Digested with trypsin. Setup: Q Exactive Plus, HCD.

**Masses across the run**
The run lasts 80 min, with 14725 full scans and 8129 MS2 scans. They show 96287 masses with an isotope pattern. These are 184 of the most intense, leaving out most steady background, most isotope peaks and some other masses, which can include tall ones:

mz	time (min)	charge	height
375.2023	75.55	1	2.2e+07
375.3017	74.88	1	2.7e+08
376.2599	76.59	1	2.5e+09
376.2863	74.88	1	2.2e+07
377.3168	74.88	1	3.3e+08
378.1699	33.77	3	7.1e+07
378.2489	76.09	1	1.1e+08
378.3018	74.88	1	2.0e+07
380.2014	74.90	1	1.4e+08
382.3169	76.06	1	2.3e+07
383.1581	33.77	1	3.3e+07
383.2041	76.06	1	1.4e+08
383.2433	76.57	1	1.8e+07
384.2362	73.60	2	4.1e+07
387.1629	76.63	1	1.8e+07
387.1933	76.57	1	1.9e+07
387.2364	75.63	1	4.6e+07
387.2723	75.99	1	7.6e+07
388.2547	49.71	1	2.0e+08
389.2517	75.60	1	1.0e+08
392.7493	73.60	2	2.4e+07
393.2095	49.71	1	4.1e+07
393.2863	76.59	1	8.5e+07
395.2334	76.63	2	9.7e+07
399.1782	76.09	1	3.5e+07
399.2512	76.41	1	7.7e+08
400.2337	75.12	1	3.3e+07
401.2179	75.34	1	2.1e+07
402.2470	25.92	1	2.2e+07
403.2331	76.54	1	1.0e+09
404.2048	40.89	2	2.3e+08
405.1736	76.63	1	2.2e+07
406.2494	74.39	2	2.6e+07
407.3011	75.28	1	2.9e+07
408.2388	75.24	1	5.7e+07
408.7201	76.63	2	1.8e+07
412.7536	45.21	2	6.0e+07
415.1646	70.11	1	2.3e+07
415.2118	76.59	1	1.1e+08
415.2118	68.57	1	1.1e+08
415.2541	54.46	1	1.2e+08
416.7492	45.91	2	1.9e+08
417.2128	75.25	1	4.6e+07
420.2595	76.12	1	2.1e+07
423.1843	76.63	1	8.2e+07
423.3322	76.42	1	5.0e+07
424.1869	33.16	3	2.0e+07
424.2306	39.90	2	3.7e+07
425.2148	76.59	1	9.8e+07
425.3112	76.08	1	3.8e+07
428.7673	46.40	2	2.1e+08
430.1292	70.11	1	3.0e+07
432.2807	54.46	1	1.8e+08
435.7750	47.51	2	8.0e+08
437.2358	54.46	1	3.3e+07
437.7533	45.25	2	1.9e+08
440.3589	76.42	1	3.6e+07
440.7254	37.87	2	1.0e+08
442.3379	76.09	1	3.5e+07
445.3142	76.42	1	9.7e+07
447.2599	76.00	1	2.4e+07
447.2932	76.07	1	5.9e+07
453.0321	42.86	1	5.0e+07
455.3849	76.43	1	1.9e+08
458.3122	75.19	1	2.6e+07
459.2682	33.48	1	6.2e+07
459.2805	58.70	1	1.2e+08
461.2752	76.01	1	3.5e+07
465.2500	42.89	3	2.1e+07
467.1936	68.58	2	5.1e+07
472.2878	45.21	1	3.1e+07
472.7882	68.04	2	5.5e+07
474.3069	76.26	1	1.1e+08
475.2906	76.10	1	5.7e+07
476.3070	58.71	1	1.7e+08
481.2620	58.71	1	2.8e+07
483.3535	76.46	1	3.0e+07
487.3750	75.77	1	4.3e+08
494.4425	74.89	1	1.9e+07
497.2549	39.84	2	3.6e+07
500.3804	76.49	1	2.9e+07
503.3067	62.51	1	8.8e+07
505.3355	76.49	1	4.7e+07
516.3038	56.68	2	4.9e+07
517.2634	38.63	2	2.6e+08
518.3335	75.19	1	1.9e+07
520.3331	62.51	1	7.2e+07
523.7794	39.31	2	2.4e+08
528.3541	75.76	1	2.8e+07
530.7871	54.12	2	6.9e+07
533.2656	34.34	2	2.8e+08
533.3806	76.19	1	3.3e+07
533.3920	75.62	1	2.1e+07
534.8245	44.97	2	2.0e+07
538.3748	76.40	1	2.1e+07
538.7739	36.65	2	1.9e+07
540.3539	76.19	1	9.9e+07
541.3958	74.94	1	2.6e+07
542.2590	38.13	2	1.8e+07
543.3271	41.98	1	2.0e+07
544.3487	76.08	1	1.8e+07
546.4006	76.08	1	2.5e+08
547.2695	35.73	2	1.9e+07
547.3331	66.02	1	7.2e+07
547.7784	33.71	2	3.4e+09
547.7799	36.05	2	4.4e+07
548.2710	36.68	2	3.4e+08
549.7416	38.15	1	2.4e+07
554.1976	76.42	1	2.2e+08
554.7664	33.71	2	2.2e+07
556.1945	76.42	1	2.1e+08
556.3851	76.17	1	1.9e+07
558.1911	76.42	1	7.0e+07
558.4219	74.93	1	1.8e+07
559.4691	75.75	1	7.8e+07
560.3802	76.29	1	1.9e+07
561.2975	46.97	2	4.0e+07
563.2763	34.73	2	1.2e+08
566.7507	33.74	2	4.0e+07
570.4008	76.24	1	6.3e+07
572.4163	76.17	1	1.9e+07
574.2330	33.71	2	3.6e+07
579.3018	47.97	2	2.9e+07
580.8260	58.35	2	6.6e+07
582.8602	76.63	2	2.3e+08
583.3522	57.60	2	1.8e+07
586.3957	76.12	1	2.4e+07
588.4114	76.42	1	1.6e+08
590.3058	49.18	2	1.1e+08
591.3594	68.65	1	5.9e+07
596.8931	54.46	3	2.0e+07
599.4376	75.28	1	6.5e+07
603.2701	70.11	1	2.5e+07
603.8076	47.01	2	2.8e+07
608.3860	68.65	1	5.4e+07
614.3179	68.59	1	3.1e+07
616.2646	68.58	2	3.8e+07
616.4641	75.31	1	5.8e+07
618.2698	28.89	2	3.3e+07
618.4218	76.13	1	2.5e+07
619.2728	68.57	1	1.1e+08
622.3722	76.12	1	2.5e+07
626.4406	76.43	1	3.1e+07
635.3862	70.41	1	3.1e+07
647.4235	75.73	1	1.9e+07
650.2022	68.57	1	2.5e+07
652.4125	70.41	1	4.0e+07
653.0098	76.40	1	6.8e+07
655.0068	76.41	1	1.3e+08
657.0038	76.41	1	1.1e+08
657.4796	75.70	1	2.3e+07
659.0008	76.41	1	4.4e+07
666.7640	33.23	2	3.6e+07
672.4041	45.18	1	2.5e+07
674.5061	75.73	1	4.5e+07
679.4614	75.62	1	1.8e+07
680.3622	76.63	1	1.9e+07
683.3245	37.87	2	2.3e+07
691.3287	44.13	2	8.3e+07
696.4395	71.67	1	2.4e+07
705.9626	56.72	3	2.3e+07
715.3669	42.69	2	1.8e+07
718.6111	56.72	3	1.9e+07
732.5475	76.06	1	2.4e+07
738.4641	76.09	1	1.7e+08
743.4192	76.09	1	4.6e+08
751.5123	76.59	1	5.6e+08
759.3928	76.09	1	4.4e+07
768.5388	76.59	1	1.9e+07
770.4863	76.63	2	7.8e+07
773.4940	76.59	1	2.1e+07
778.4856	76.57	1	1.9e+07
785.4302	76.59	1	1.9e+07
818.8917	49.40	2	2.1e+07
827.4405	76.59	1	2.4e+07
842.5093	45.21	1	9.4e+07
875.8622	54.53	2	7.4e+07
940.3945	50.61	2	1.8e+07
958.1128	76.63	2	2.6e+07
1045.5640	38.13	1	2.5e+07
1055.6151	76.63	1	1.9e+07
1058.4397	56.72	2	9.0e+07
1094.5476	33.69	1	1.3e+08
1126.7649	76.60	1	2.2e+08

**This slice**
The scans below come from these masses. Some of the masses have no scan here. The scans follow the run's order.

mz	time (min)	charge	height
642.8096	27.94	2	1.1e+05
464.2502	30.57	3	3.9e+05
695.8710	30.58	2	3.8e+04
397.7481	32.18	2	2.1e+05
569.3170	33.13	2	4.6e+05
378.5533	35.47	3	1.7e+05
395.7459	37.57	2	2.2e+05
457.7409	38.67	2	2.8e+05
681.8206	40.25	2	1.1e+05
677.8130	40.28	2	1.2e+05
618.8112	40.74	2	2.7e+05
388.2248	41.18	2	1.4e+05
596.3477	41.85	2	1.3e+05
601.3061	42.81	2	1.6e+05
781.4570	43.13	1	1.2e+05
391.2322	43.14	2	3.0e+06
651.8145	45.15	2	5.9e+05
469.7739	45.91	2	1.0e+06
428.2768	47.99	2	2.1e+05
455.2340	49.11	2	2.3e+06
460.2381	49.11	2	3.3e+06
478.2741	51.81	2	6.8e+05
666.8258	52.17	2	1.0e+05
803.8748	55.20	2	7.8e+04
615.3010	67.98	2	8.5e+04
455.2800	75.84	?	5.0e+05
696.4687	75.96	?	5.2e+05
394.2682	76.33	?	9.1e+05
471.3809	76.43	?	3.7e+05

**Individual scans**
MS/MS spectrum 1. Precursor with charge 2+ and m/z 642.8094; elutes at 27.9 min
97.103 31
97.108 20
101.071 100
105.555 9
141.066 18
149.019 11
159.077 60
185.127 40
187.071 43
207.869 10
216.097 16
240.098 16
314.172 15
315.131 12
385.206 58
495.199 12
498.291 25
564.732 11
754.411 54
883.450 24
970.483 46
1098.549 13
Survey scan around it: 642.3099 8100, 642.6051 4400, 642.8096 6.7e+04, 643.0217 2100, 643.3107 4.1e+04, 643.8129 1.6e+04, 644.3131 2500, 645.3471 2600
Labelled peaks: immonium Q (101.071); a2 (159.077); y1 (185.127); b2 (187.071); int(QS) (216.097); y2 (314.172); b3 (315.131); y3 (385.206); y4 (498.291); y6 (754.411); y7 (883.450); y8 (970.483); y9 (1098.549)
Best hit: GEQSEQQIAER[Label:13C(6)15N(4)] 99%

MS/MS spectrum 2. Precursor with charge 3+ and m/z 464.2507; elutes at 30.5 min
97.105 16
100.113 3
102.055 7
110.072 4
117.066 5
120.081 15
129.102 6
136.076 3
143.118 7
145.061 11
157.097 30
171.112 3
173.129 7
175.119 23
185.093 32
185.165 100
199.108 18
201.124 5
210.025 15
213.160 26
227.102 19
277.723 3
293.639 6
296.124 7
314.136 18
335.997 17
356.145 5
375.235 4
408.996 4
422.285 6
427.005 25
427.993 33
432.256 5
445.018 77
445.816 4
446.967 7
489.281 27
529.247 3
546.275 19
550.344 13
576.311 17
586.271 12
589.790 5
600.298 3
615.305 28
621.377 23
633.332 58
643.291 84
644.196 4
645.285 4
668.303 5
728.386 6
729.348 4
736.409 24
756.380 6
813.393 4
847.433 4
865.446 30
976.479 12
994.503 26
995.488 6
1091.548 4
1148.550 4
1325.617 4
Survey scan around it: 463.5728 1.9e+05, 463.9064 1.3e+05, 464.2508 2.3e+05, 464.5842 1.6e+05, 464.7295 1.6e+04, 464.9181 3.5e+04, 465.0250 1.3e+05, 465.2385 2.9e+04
Labelled peaks: immonium E (102.055); a2 (185.165); b2 (213.160); int(SPE-H2O) (296.124); int(SPE) (314.136); int(PEE) (356.145); y3 (422.285); y9(2+) (546.275); y4 (550.344); y10(2+) (589.790); y5 (621.377); y6 (736.409); y7-H2O (847.433); y7 (865.446); y8-H2O (976.479); y8 (994.503); y9 (1091.548)
Best hit: VISPEEDAQTR[Label:13C(6)15N(4)]K[Label:13C(6)15N(2)] 99%

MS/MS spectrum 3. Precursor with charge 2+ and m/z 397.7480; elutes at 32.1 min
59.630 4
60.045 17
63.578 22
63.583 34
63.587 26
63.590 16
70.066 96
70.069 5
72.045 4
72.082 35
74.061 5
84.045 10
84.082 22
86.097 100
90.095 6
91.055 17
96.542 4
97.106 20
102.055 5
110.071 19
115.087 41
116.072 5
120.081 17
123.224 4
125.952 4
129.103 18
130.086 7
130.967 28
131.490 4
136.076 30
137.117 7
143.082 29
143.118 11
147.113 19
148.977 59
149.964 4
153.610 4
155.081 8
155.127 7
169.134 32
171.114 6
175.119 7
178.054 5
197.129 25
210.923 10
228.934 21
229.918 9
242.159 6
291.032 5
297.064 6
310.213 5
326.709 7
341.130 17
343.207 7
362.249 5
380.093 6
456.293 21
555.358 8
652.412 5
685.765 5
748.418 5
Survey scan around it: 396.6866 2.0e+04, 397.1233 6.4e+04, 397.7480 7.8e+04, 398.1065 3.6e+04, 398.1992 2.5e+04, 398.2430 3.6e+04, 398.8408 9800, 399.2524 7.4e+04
Labelled peaks: immonium S (60.045); immonium P (70.066); immonium V (72.082); immonium T (74.061); immonium L/I (86.097); a2 (115.087); y1-H2O (137.117); b2 (143.082); y1 (155.127); y2 (242.159); int(PVL) (310.213); y6(2+) (326.709); y3 (343.207); y4 (456.293); y5 (555.358); y6 (652.412)
Best hit: AAPVLTSK[Label:13C(6)15N(2)] 90%

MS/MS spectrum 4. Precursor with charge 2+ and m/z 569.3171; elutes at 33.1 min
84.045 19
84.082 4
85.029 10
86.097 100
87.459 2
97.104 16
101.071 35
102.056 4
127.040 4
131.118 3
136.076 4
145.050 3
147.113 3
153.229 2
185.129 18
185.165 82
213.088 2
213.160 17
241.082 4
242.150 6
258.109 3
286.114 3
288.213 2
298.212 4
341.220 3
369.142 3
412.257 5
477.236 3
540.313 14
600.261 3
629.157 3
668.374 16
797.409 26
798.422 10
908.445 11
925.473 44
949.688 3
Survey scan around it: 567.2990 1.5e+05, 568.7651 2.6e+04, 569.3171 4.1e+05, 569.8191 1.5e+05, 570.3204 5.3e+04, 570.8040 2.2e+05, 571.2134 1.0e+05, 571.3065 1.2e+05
Labelled peaks: immonium E-H2O (84.045); immonium L/I (86.097); immonium Q (101.071); immonium E (102.056); y1 (185.129); a2 (185.165); b2 (213.160); int(IQ) (242.150); int(QE) (258.109); y2 (298.212); b3 (341.220); y3 (412.257); y4 (540.313); y5 (668.374); y6 (797.409); y7-NH3 (908.445); y7 (925.473)
Best hit: VIQEQQNLR[Label:13C(6)15N(4)] 99%

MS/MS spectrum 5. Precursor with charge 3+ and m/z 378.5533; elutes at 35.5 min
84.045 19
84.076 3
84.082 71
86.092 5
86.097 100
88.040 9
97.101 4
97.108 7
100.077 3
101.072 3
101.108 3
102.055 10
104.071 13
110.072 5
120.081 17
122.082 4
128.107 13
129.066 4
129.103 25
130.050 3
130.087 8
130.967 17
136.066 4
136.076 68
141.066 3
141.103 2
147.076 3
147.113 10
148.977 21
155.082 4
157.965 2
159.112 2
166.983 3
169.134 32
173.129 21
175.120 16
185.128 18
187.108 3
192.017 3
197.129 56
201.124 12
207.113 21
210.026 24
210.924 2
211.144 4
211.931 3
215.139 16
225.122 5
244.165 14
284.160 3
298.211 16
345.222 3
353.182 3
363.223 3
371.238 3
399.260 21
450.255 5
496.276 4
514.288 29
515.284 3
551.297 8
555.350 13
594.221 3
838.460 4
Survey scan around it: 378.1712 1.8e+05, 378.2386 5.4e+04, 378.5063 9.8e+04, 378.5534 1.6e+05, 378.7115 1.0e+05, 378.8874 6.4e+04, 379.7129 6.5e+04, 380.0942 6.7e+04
Labelled peaks: immonium L/I (86.097); immonium H (110.072); a2 (169.134); b2 (197.129); int(PVS) (284.160); y3 (363.223); y4 (450.255); y5 (551.297); y8 (838.460)
Best hit: VPVSSITSHAK[Label:13C(6)15N(2)] 35%; none of these 65%

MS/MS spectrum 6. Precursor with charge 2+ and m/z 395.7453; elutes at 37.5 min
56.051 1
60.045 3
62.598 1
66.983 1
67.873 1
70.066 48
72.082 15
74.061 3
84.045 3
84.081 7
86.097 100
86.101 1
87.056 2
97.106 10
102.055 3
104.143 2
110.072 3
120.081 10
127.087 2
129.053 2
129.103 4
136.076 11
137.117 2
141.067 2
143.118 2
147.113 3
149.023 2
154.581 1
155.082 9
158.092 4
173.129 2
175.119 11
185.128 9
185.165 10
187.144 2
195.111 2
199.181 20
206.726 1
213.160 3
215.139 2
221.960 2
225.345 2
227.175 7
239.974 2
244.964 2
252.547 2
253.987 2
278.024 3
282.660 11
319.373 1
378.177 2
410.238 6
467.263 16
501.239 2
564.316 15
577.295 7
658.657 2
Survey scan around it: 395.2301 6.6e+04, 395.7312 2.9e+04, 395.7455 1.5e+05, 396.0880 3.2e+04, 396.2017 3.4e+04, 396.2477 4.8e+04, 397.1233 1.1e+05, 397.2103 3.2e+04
Labelled peaks: immonium P (70.066); immonium Q-NH3 (84.045); immonium L/I (86.097); int(PG-CO) (127.087); int(PG) (155.082); y1 (185.128); a2 (199.181); b2 (227.175); y5(2+) (282.660); y3 (410.238); y4 (467.263); y5 (564.316)
Best hit: LLPGPQR[Label:13C(6)15N(4)] 90%

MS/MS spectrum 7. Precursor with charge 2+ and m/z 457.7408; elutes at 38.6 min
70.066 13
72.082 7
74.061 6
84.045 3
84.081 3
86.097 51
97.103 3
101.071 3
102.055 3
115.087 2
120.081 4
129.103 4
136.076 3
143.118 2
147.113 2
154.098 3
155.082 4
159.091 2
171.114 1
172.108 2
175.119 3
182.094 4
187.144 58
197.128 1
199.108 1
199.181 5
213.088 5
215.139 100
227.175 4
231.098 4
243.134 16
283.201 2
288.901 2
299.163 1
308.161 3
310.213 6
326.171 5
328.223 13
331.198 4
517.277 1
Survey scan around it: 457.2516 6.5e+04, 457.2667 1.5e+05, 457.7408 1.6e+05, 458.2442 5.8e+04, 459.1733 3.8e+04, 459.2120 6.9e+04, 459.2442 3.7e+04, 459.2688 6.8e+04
Labelled peaks: none
Best hit: unknown

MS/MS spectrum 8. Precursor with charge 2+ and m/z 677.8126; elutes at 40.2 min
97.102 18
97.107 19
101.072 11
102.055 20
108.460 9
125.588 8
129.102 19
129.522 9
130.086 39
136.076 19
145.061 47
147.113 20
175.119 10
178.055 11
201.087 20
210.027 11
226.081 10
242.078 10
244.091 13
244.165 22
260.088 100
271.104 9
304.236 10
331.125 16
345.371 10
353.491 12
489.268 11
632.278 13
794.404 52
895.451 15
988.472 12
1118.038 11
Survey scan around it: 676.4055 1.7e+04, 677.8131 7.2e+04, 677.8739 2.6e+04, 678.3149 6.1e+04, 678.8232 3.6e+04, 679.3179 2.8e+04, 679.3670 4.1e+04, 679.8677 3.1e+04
Labelled peaks: immonium E (102.055); y1-H2O (129.102); y1-NH3 (130.086); immonium Y (136.076); b2 (145.061); y1 (147.113); int(AE) (201.087); b3-H2O (242.078); int(GDA) (244.091); b3 (260.088); b4 (331.125); y4 (489.268); y7 (794.404); y8 (895.451)
Best hit: SGDAETAAYDNIK 99%

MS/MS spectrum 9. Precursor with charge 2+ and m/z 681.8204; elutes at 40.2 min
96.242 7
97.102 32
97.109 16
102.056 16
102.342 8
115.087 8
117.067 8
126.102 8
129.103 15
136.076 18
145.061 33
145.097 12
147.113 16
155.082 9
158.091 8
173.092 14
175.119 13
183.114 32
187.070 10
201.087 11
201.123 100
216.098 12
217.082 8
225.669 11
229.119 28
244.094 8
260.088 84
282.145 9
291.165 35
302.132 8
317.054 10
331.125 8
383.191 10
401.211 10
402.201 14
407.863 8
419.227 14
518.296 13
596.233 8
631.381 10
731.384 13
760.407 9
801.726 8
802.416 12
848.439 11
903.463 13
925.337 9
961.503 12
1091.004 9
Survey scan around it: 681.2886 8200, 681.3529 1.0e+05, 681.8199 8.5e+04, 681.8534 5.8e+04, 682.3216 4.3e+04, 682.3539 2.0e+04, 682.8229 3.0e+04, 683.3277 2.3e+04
Relative to scan 8, this peptide measures about 8.02 Da heavier. Recurring here: that scan's b2, b3 and b4. Moved by the same mass: that scan's y7 to 802.416, y8 to 903.463.
Labelled peaks: immonium E (102.056); a2 (117.067); immonium Y (136.076); b2 (145.061); int(GDA) (244.094); b3 (260.088); int(AET) (302.132); b4 (331.125); y6 (731.384); y7 (802.416); y8 (903.463)
Best hit: SGDAETAAYDNIK[Label:13C(6)15N(2)] 99%

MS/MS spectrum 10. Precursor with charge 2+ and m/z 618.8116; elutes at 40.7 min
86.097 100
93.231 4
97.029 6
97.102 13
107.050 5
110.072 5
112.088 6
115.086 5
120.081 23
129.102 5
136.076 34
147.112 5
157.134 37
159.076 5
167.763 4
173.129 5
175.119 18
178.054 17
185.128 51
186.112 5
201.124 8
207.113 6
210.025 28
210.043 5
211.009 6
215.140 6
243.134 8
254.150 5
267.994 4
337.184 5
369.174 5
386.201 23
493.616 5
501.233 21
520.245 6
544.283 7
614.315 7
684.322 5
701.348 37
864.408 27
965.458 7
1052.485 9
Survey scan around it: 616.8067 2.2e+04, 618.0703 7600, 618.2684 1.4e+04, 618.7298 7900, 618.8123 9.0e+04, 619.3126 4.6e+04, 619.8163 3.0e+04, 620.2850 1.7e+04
Labelled peaks: immonium L/I (86.097); immonium Y (136.076); a2 (157.134); int(AS) (159.076); int(SI-CO) (173.129); b2 (185.128); int(SI) (201.124); b3-H2O (254.150); y3-NH3 (369.174); y3 (386.201); y4 (501.233); y5 (614.315); y6-NH3 (684.322); y6 (701.348); y7 (864.408); b9 (965.458); b10 (1052.485)
Best hit: LASTYSIDNSR[Label:13C(6)15N(4)] 99%

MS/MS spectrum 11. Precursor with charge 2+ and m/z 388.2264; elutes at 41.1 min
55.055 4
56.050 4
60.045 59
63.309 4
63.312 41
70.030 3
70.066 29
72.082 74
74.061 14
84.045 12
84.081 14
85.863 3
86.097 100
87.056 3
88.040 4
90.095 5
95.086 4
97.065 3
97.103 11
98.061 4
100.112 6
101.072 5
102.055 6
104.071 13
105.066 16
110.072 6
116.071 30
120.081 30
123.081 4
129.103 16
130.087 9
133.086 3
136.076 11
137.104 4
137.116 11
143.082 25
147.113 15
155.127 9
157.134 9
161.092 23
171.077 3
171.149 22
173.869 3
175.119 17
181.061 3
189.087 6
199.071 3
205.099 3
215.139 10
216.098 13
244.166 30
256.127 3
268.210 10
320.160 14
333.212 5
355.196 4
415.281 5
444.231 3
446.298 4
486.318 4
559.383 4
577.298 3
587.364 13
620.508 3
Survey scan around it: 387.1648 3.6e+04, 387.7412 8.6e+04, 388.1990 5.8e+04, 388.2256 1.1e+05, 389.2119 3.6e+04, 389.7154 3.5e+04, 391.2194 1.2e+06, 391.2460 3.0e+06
Labelled peaks: a1 (60.045); immonium T (74.061); immonium L/I (86.097); immonium F (120.081); y1-H2O (137.116); y1 (155.127); a2 (161.092); b2-H2O (171.077); b2 (189.087); y2 (268.210); int(TAF) (320.160); y3 (415.281); y4 (486.318); y5 (587.364)
Best hit: STTAFLK[Label:13C(6)15N(2)] 80%; none of these 20%

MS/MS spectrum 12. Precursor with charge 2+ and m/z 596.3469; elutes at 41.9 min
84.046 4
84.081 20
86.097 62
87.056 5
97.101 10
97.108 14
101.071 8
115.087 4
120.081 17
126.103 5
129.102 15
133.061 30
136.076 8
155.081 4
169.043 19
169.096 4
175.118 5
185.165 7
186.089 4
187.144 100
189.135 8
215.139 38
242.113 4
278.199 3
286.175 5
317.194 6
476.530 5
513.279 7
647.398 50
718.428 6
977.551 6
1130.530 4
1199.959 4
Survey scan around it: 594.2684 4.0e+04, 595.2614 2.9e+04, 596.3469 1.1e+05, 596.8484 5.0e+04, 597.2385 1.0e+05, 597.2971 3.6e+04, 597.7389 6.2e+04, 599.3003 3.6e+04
Labelled peaks: immonium L/I (86.097); immonium N (87.056); int(AP) (169.096); int(AN) (186.089); a2 (187.144); b2 (215.139); b3 (286.175); y6 (647.398); y7 (718.428); y10 (977.551)
Best hit: TIASTAPPANIK[Label:13C(6)15N(2)] 50%; none of these 50%

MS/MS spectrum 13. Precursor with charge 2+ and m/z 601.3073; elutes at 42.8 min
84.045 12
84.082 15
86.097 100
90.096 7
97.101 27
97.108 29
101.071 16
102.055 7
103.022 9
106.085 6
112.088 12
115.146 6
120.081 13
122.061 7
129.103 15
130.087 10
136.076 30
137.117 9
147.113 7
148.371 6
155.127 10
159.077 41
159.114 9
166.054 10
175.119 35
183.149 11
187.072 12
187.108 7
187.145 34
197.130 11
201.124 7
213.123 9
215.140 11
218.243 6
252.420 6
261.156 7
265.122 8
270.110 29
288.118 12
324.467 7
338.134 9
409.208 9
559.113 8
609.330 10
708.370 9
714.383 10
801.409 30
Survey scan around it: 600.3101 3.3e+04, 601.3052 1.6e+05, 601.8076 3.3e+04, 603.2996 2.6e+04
Labelled peaks: immonium E-H2O (84.045); immonium L/I (86.097); immonium E (102.055); y1-H2O (137.117); y1 (155.127); a2 (159.077); b2 (187.072); b3-H2O (270.110); b3 (288.118); y5-H2O (609.330); y6 (714.383); y7 (801.409)
Best hit: DATLSSETLEK[Label:13C(6)15N(2)] 99%

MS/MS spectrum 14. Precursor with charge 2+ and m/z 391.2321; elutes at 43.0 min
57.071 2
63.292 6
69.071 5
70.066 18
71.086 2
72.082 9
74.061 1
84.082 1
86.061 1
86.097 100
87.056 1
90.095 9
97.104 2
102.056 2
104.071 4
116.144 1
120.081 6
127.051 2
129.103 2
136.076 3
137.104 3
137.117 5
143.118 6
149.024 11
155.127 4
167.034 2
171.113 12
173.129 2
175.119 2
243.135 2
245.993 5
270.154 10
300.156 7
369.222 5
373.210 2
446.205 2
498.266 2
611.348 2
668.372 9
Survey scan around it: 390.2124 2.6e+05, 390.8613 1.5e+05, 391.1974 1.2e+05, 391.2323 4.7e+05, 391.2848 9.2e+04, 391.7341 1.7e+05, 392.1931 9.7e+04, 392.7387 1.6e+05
Labelled peaks: immonium V (72.082); immonium L/I (86.097); immonium E (102.056); y1-H2O (137.117); a2 (143.118); y1 (155.127); b2 (171.113); int(LE) (243.135); y2 (270.154); int(GLE) (300.156); y3 (369.222); y4 (498.266); y5 (611.348); y6 (668.372)
Best hit: IGLEVDK[Label:13C(6)15N(2)] 99%

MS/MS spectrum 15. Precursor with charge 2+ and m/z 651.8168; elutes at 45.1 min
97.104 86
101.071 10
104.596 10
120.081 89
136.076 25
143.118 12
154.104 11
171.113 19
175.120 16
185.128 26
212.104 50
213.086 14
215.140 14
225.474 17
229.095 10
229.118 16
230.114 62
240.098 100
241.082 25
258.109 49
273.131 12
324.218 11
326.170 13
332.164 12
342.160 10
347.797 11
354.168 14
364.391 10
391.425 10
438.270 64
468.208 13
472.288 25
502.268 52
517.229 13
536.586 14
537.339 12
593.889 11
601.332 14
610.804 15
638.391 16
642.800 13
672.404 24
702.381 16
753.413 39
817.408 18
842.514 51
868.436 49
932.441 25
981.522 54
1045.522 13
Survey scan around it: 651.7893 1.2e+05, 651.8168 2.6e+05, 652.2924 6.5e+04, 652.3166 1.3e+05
Labelled peaks: a1 (101.071); y1 (185.128); a2 (230.114); b2-H2O (240.098); b2-NH3 (241.082); b2 (258.109); y2 (332.164); b3-NH3 (354.168); y4-CH4SO (438.270); b4-H2O (468.208); y4 (502.268); y5-CH4SO (537.339); y5 (601.332); y6-CH4SO (638.391); p-H2O(2+) (642.800); y6 (702.381); y7-CH4SO (753.413); y7 (817.408); y8-CH4SO (868.436); y8 (932.441); y9-CH4SO (981.522); y9 (1045.522)
Best hit: QEIDDTVGIM[Oxidation]R[Label:13C(6)15N(4)] 99%

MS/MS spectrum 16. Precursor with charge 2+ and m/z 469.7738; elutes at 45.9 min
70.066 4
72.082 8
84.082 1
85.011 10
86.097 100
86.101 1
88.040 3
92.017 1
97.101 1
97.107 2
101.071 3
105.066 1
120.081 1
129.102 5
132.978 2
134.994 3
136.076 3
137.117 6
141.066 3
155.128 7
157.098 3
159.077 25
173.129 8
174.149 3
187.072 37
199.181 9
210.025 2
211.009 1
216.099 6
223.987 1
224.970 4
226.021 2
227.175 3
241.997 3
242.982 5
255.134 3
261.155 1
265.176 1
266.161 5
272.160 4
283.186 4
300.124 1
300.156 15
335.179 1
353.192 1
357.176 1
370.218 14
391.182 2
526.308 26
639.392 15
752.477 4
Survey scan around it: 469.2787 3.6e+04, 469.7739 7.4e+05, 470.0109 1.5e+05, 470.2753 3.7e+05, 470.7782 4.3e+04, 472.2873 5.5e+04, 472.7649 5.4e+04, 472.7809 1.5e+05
Labelled peaks: immonium V (72.082); immonium L/I (86.097); a1 (88.040); immonium Q (101.071); int(GV-CO) (129.102); y1-H2O (137.117); y1 (155.128); int(GV) (157.098); a2 (159.077); b2 (187.072); int(LL-CO) (199.181); int(SQ) (216.099); int(LL) (227.175); y2-H2O (265.176); y2-NH3 (266.161); a3 (272.160); y2 (283.186); b3 (300.156); y3-NH3 (353.192); y3 (370.218); y5 (526.308); y6 (639.392); y7 (752.477)
Best hit: DALLGVSQK[Label:13C(6)15N(2)] 99%

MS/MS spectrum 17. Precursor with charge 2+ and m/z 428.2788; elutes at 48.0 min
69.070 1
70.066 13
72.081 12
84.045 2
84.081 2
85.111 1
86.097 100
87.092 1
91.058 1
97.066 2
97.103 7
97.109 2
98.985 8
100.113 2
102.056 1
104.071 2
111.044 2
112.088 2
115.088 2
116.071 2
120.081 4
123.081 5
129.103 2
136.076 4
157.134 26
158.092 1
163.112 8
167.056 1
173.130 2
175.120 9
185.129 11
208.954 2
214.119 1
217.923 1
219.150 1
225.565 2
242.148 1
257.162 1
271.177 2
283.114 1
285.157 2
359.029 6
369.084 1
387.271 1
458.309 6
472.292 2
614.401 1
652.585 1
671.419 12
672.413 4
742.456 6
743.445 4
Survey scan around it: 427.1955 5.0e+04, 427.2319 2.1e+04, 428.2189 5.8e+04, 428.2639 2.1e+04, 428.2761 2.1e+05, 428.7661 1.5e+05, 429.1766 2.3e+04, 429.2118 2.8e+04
Labelled peaks: none
Best hit: none found

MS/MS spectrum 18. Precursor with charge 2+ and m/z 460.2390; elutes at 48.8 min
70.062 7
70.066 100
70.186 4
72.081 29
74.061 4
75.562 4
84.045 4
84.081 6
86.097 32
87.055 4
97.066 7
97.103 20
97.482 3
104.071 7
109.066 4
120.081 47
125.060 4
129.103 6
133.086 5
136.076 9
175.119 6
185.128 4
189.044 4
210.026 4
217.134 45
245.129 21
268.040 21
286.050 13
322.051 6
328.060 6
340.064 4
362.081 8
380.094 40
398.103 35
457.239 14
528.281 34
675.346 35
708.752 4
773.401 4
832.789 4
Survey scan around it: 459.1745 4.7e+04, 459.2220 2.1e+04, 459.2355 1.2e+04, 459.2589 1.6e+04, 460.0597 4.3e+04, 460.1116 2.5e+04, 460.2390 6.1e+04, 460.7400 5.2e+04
Labelled peaks: immonium P (70.066); immonium N (87.055); immonium F (120.081); y1 (185.128); a2 (217.134); b2 (245.129); y4 (457.239); y5 (528.281); y6 (675.346)
Best hit: FPFAANSR[Label:13C(6)15N(4)] 98%

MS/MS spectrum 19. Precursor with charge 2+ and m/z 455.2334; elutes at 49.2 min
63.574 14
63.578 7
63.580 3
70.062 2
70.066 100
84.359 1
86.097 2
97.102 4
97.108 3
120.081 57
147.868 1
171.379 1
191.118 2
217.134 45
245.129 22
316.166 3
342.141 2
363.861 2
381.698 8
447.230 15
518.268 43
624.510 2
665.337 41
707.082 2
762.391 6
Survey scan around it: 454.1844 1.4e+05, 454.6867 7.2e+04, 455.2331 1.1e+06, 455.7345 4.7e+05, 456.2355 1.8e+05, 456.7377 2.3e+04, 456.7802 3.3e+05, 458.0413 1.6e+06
Relative to scan 18, the neutral mass is about 10.01 Da lighter. The peaks in common include that scan's b2. Moved by the same mass: that scan's y4 to 447.230, y5 to 518.268, y6 to 665.337.
Labelled peaks: immonium P (70.066); immonium F (120.081); a2 (217.134); b2 (245.129); int(PFA) (316.166); y7(2+) (381.698); y4 (447.230); y5 (518.268); y6 (665.337); y7 (762.391)
Best hit: FPFAANSR 98%

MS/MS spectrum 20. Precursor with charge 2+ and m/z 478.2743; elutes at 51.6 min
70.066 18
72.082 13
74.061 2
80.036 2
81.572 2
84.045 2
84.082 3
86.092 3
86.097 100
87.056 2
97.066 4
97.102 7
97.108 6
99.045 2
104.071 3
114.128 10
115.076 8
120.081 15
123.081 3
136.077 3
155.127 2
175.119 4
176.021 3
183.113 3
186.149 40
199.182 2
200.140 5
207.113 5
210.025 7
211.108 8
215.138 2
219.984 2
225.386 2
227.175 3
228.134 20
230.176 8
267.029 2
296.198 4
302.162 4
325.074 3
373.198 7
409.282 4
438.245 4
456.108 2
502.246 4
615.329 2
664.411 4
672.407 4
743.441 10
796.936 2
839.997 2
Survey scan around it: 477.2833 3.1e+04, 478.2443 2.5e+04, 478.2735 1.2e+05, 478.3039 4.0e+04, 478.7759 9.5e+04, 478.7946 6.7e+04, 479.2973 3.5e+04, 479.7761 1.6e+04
Labelled peaks: immonium E-H2O (84.045); immonium L/I (86.097); immonium N (87.056); y1 (155.127); a2 (200.140); b2-NH3 (211.108); b2 (228.134); y2 (302.162); y3 (373.198); y4-CH4SO (438.245); y4 (502.246); y5 (615.329); y6-CH4SO (664.411)
Best hit: LNLLEAM[Oxidation]K[Label:13C(6)15N(2)] 99%

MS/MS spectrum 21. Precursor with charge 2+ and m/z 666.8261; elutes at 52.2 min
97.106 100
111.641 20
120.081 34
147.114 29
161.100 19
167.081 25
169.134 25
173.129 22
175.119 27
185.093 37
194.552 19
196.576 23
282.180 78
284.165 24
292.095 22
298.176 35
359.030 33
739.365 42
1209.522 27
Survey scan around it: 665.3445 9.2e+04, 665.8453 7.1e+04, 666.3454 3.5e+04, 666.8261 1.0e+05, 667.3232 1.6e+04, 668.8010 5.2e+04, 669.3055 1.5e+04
Labelled peaks: none
Best hit: unassigned

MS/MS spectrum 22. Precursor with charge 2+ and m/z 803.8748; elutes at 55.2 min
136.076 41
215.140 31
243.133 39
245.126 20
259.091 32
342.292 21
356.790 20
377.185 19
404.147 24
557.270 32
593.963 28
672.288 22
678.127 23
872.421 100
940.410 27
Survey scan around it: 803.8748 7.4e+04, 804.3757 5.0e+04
Labelled peaks: immonium Y (136.076); a2 (215.140); b2 (243.133); int(EE) (259.091); y5 (557.270); y8 (872.421)
Best hit: LEEEYAPFASDAEK[Label:13C(6)15N(2)] 60%; none of these 40%

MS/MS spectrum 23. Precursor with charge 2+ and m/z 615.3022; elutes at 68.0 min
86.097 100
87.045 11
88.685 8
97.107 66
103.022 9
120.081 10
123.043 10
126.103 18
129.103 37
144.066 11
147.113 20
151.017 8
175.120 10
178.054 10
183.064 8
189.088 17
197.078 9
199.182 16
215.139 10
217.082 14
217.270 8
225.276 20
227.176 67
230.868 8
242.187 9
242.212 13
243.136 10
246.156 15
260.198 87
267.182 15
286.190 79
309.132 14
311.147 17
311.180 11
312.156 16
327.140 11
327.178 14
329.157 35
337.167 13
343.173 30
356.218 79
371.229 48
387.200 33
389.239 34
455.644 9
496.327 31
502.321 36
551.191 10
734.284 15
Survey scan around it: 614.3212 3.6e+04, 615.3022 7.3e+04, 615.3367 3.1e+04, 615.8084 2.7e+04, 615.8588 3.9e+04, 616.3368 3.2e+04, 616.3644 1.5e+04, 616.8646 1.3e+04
Labelled peaks: none
Best hit: unknown

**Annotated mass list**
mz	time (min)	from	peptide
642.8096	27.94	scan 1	GEQSEQQIAER[Label:13C(6)15N(4)]
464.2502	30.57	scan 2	VISPEEDAQTR[Label:13C(6)15N(4)]K[Label:13C(6)15N(2)]
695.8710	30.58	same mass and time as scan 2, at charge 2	VISPEEDAQTR[Label:13C(6)15N(4)]K[Label:13C(6)15N(2)]
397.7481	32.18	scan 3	AAPVLTSK[Label:13C(6)15N(2)]
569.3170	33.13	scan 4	VIQEQQNLR[Label:13C(6)15N(4)]
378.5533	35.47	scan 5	VPVSSITSHAK[Label:13C(6)15N(2)] (only a guess)
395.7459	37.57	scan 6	LLPGPQR[Label:13C(6)15N(4)]
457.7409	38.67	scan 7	unassigned
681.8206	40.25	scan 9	SGDAETAAYDNIK[Label:13C(6)15N(2)]
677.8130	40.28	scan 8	SGDAETAAYDNIK
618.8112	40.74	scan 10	LASTYSIDNSR[Label:13C(6)15N(4)]
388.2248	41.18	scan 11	STTAFLK[Label:13C(6)15N(2)] (uncertain)
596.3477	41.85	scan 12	TIASTAPPANIK[Label:13C(6)15N(2)] (only a guess)
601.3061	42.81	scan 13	DATLSSETLEK[Label:13C(6)15N(2)]
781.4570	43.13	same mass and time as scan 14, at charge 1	IGLEVDK[Label:13C(6)15N(2)]
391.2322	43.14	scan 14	IGLEVDK[Label:13C(6)15N(2)]
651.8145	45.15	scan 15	QEIDDTVGIM[Oxidation]R[Label:13C(6)15N(4)]
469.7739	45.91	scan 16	DALLGVSQK[Label:13C(6)15N(2)]
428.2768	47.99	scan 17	unassigned
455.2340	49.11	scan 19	FPFAANSR
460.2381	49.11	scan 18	FPFAANSR[Label:13C(6)15N(4)]
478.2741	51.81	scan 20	LNLLEAM[Oxidation]K[Label:13C(6)15N(2)]
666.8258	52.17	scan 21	unassigned
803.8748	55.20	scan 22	LEEEYAPFASDAEK[Label:13C(6)15N(2)] (uncertain)
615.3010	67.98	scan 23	unassigned
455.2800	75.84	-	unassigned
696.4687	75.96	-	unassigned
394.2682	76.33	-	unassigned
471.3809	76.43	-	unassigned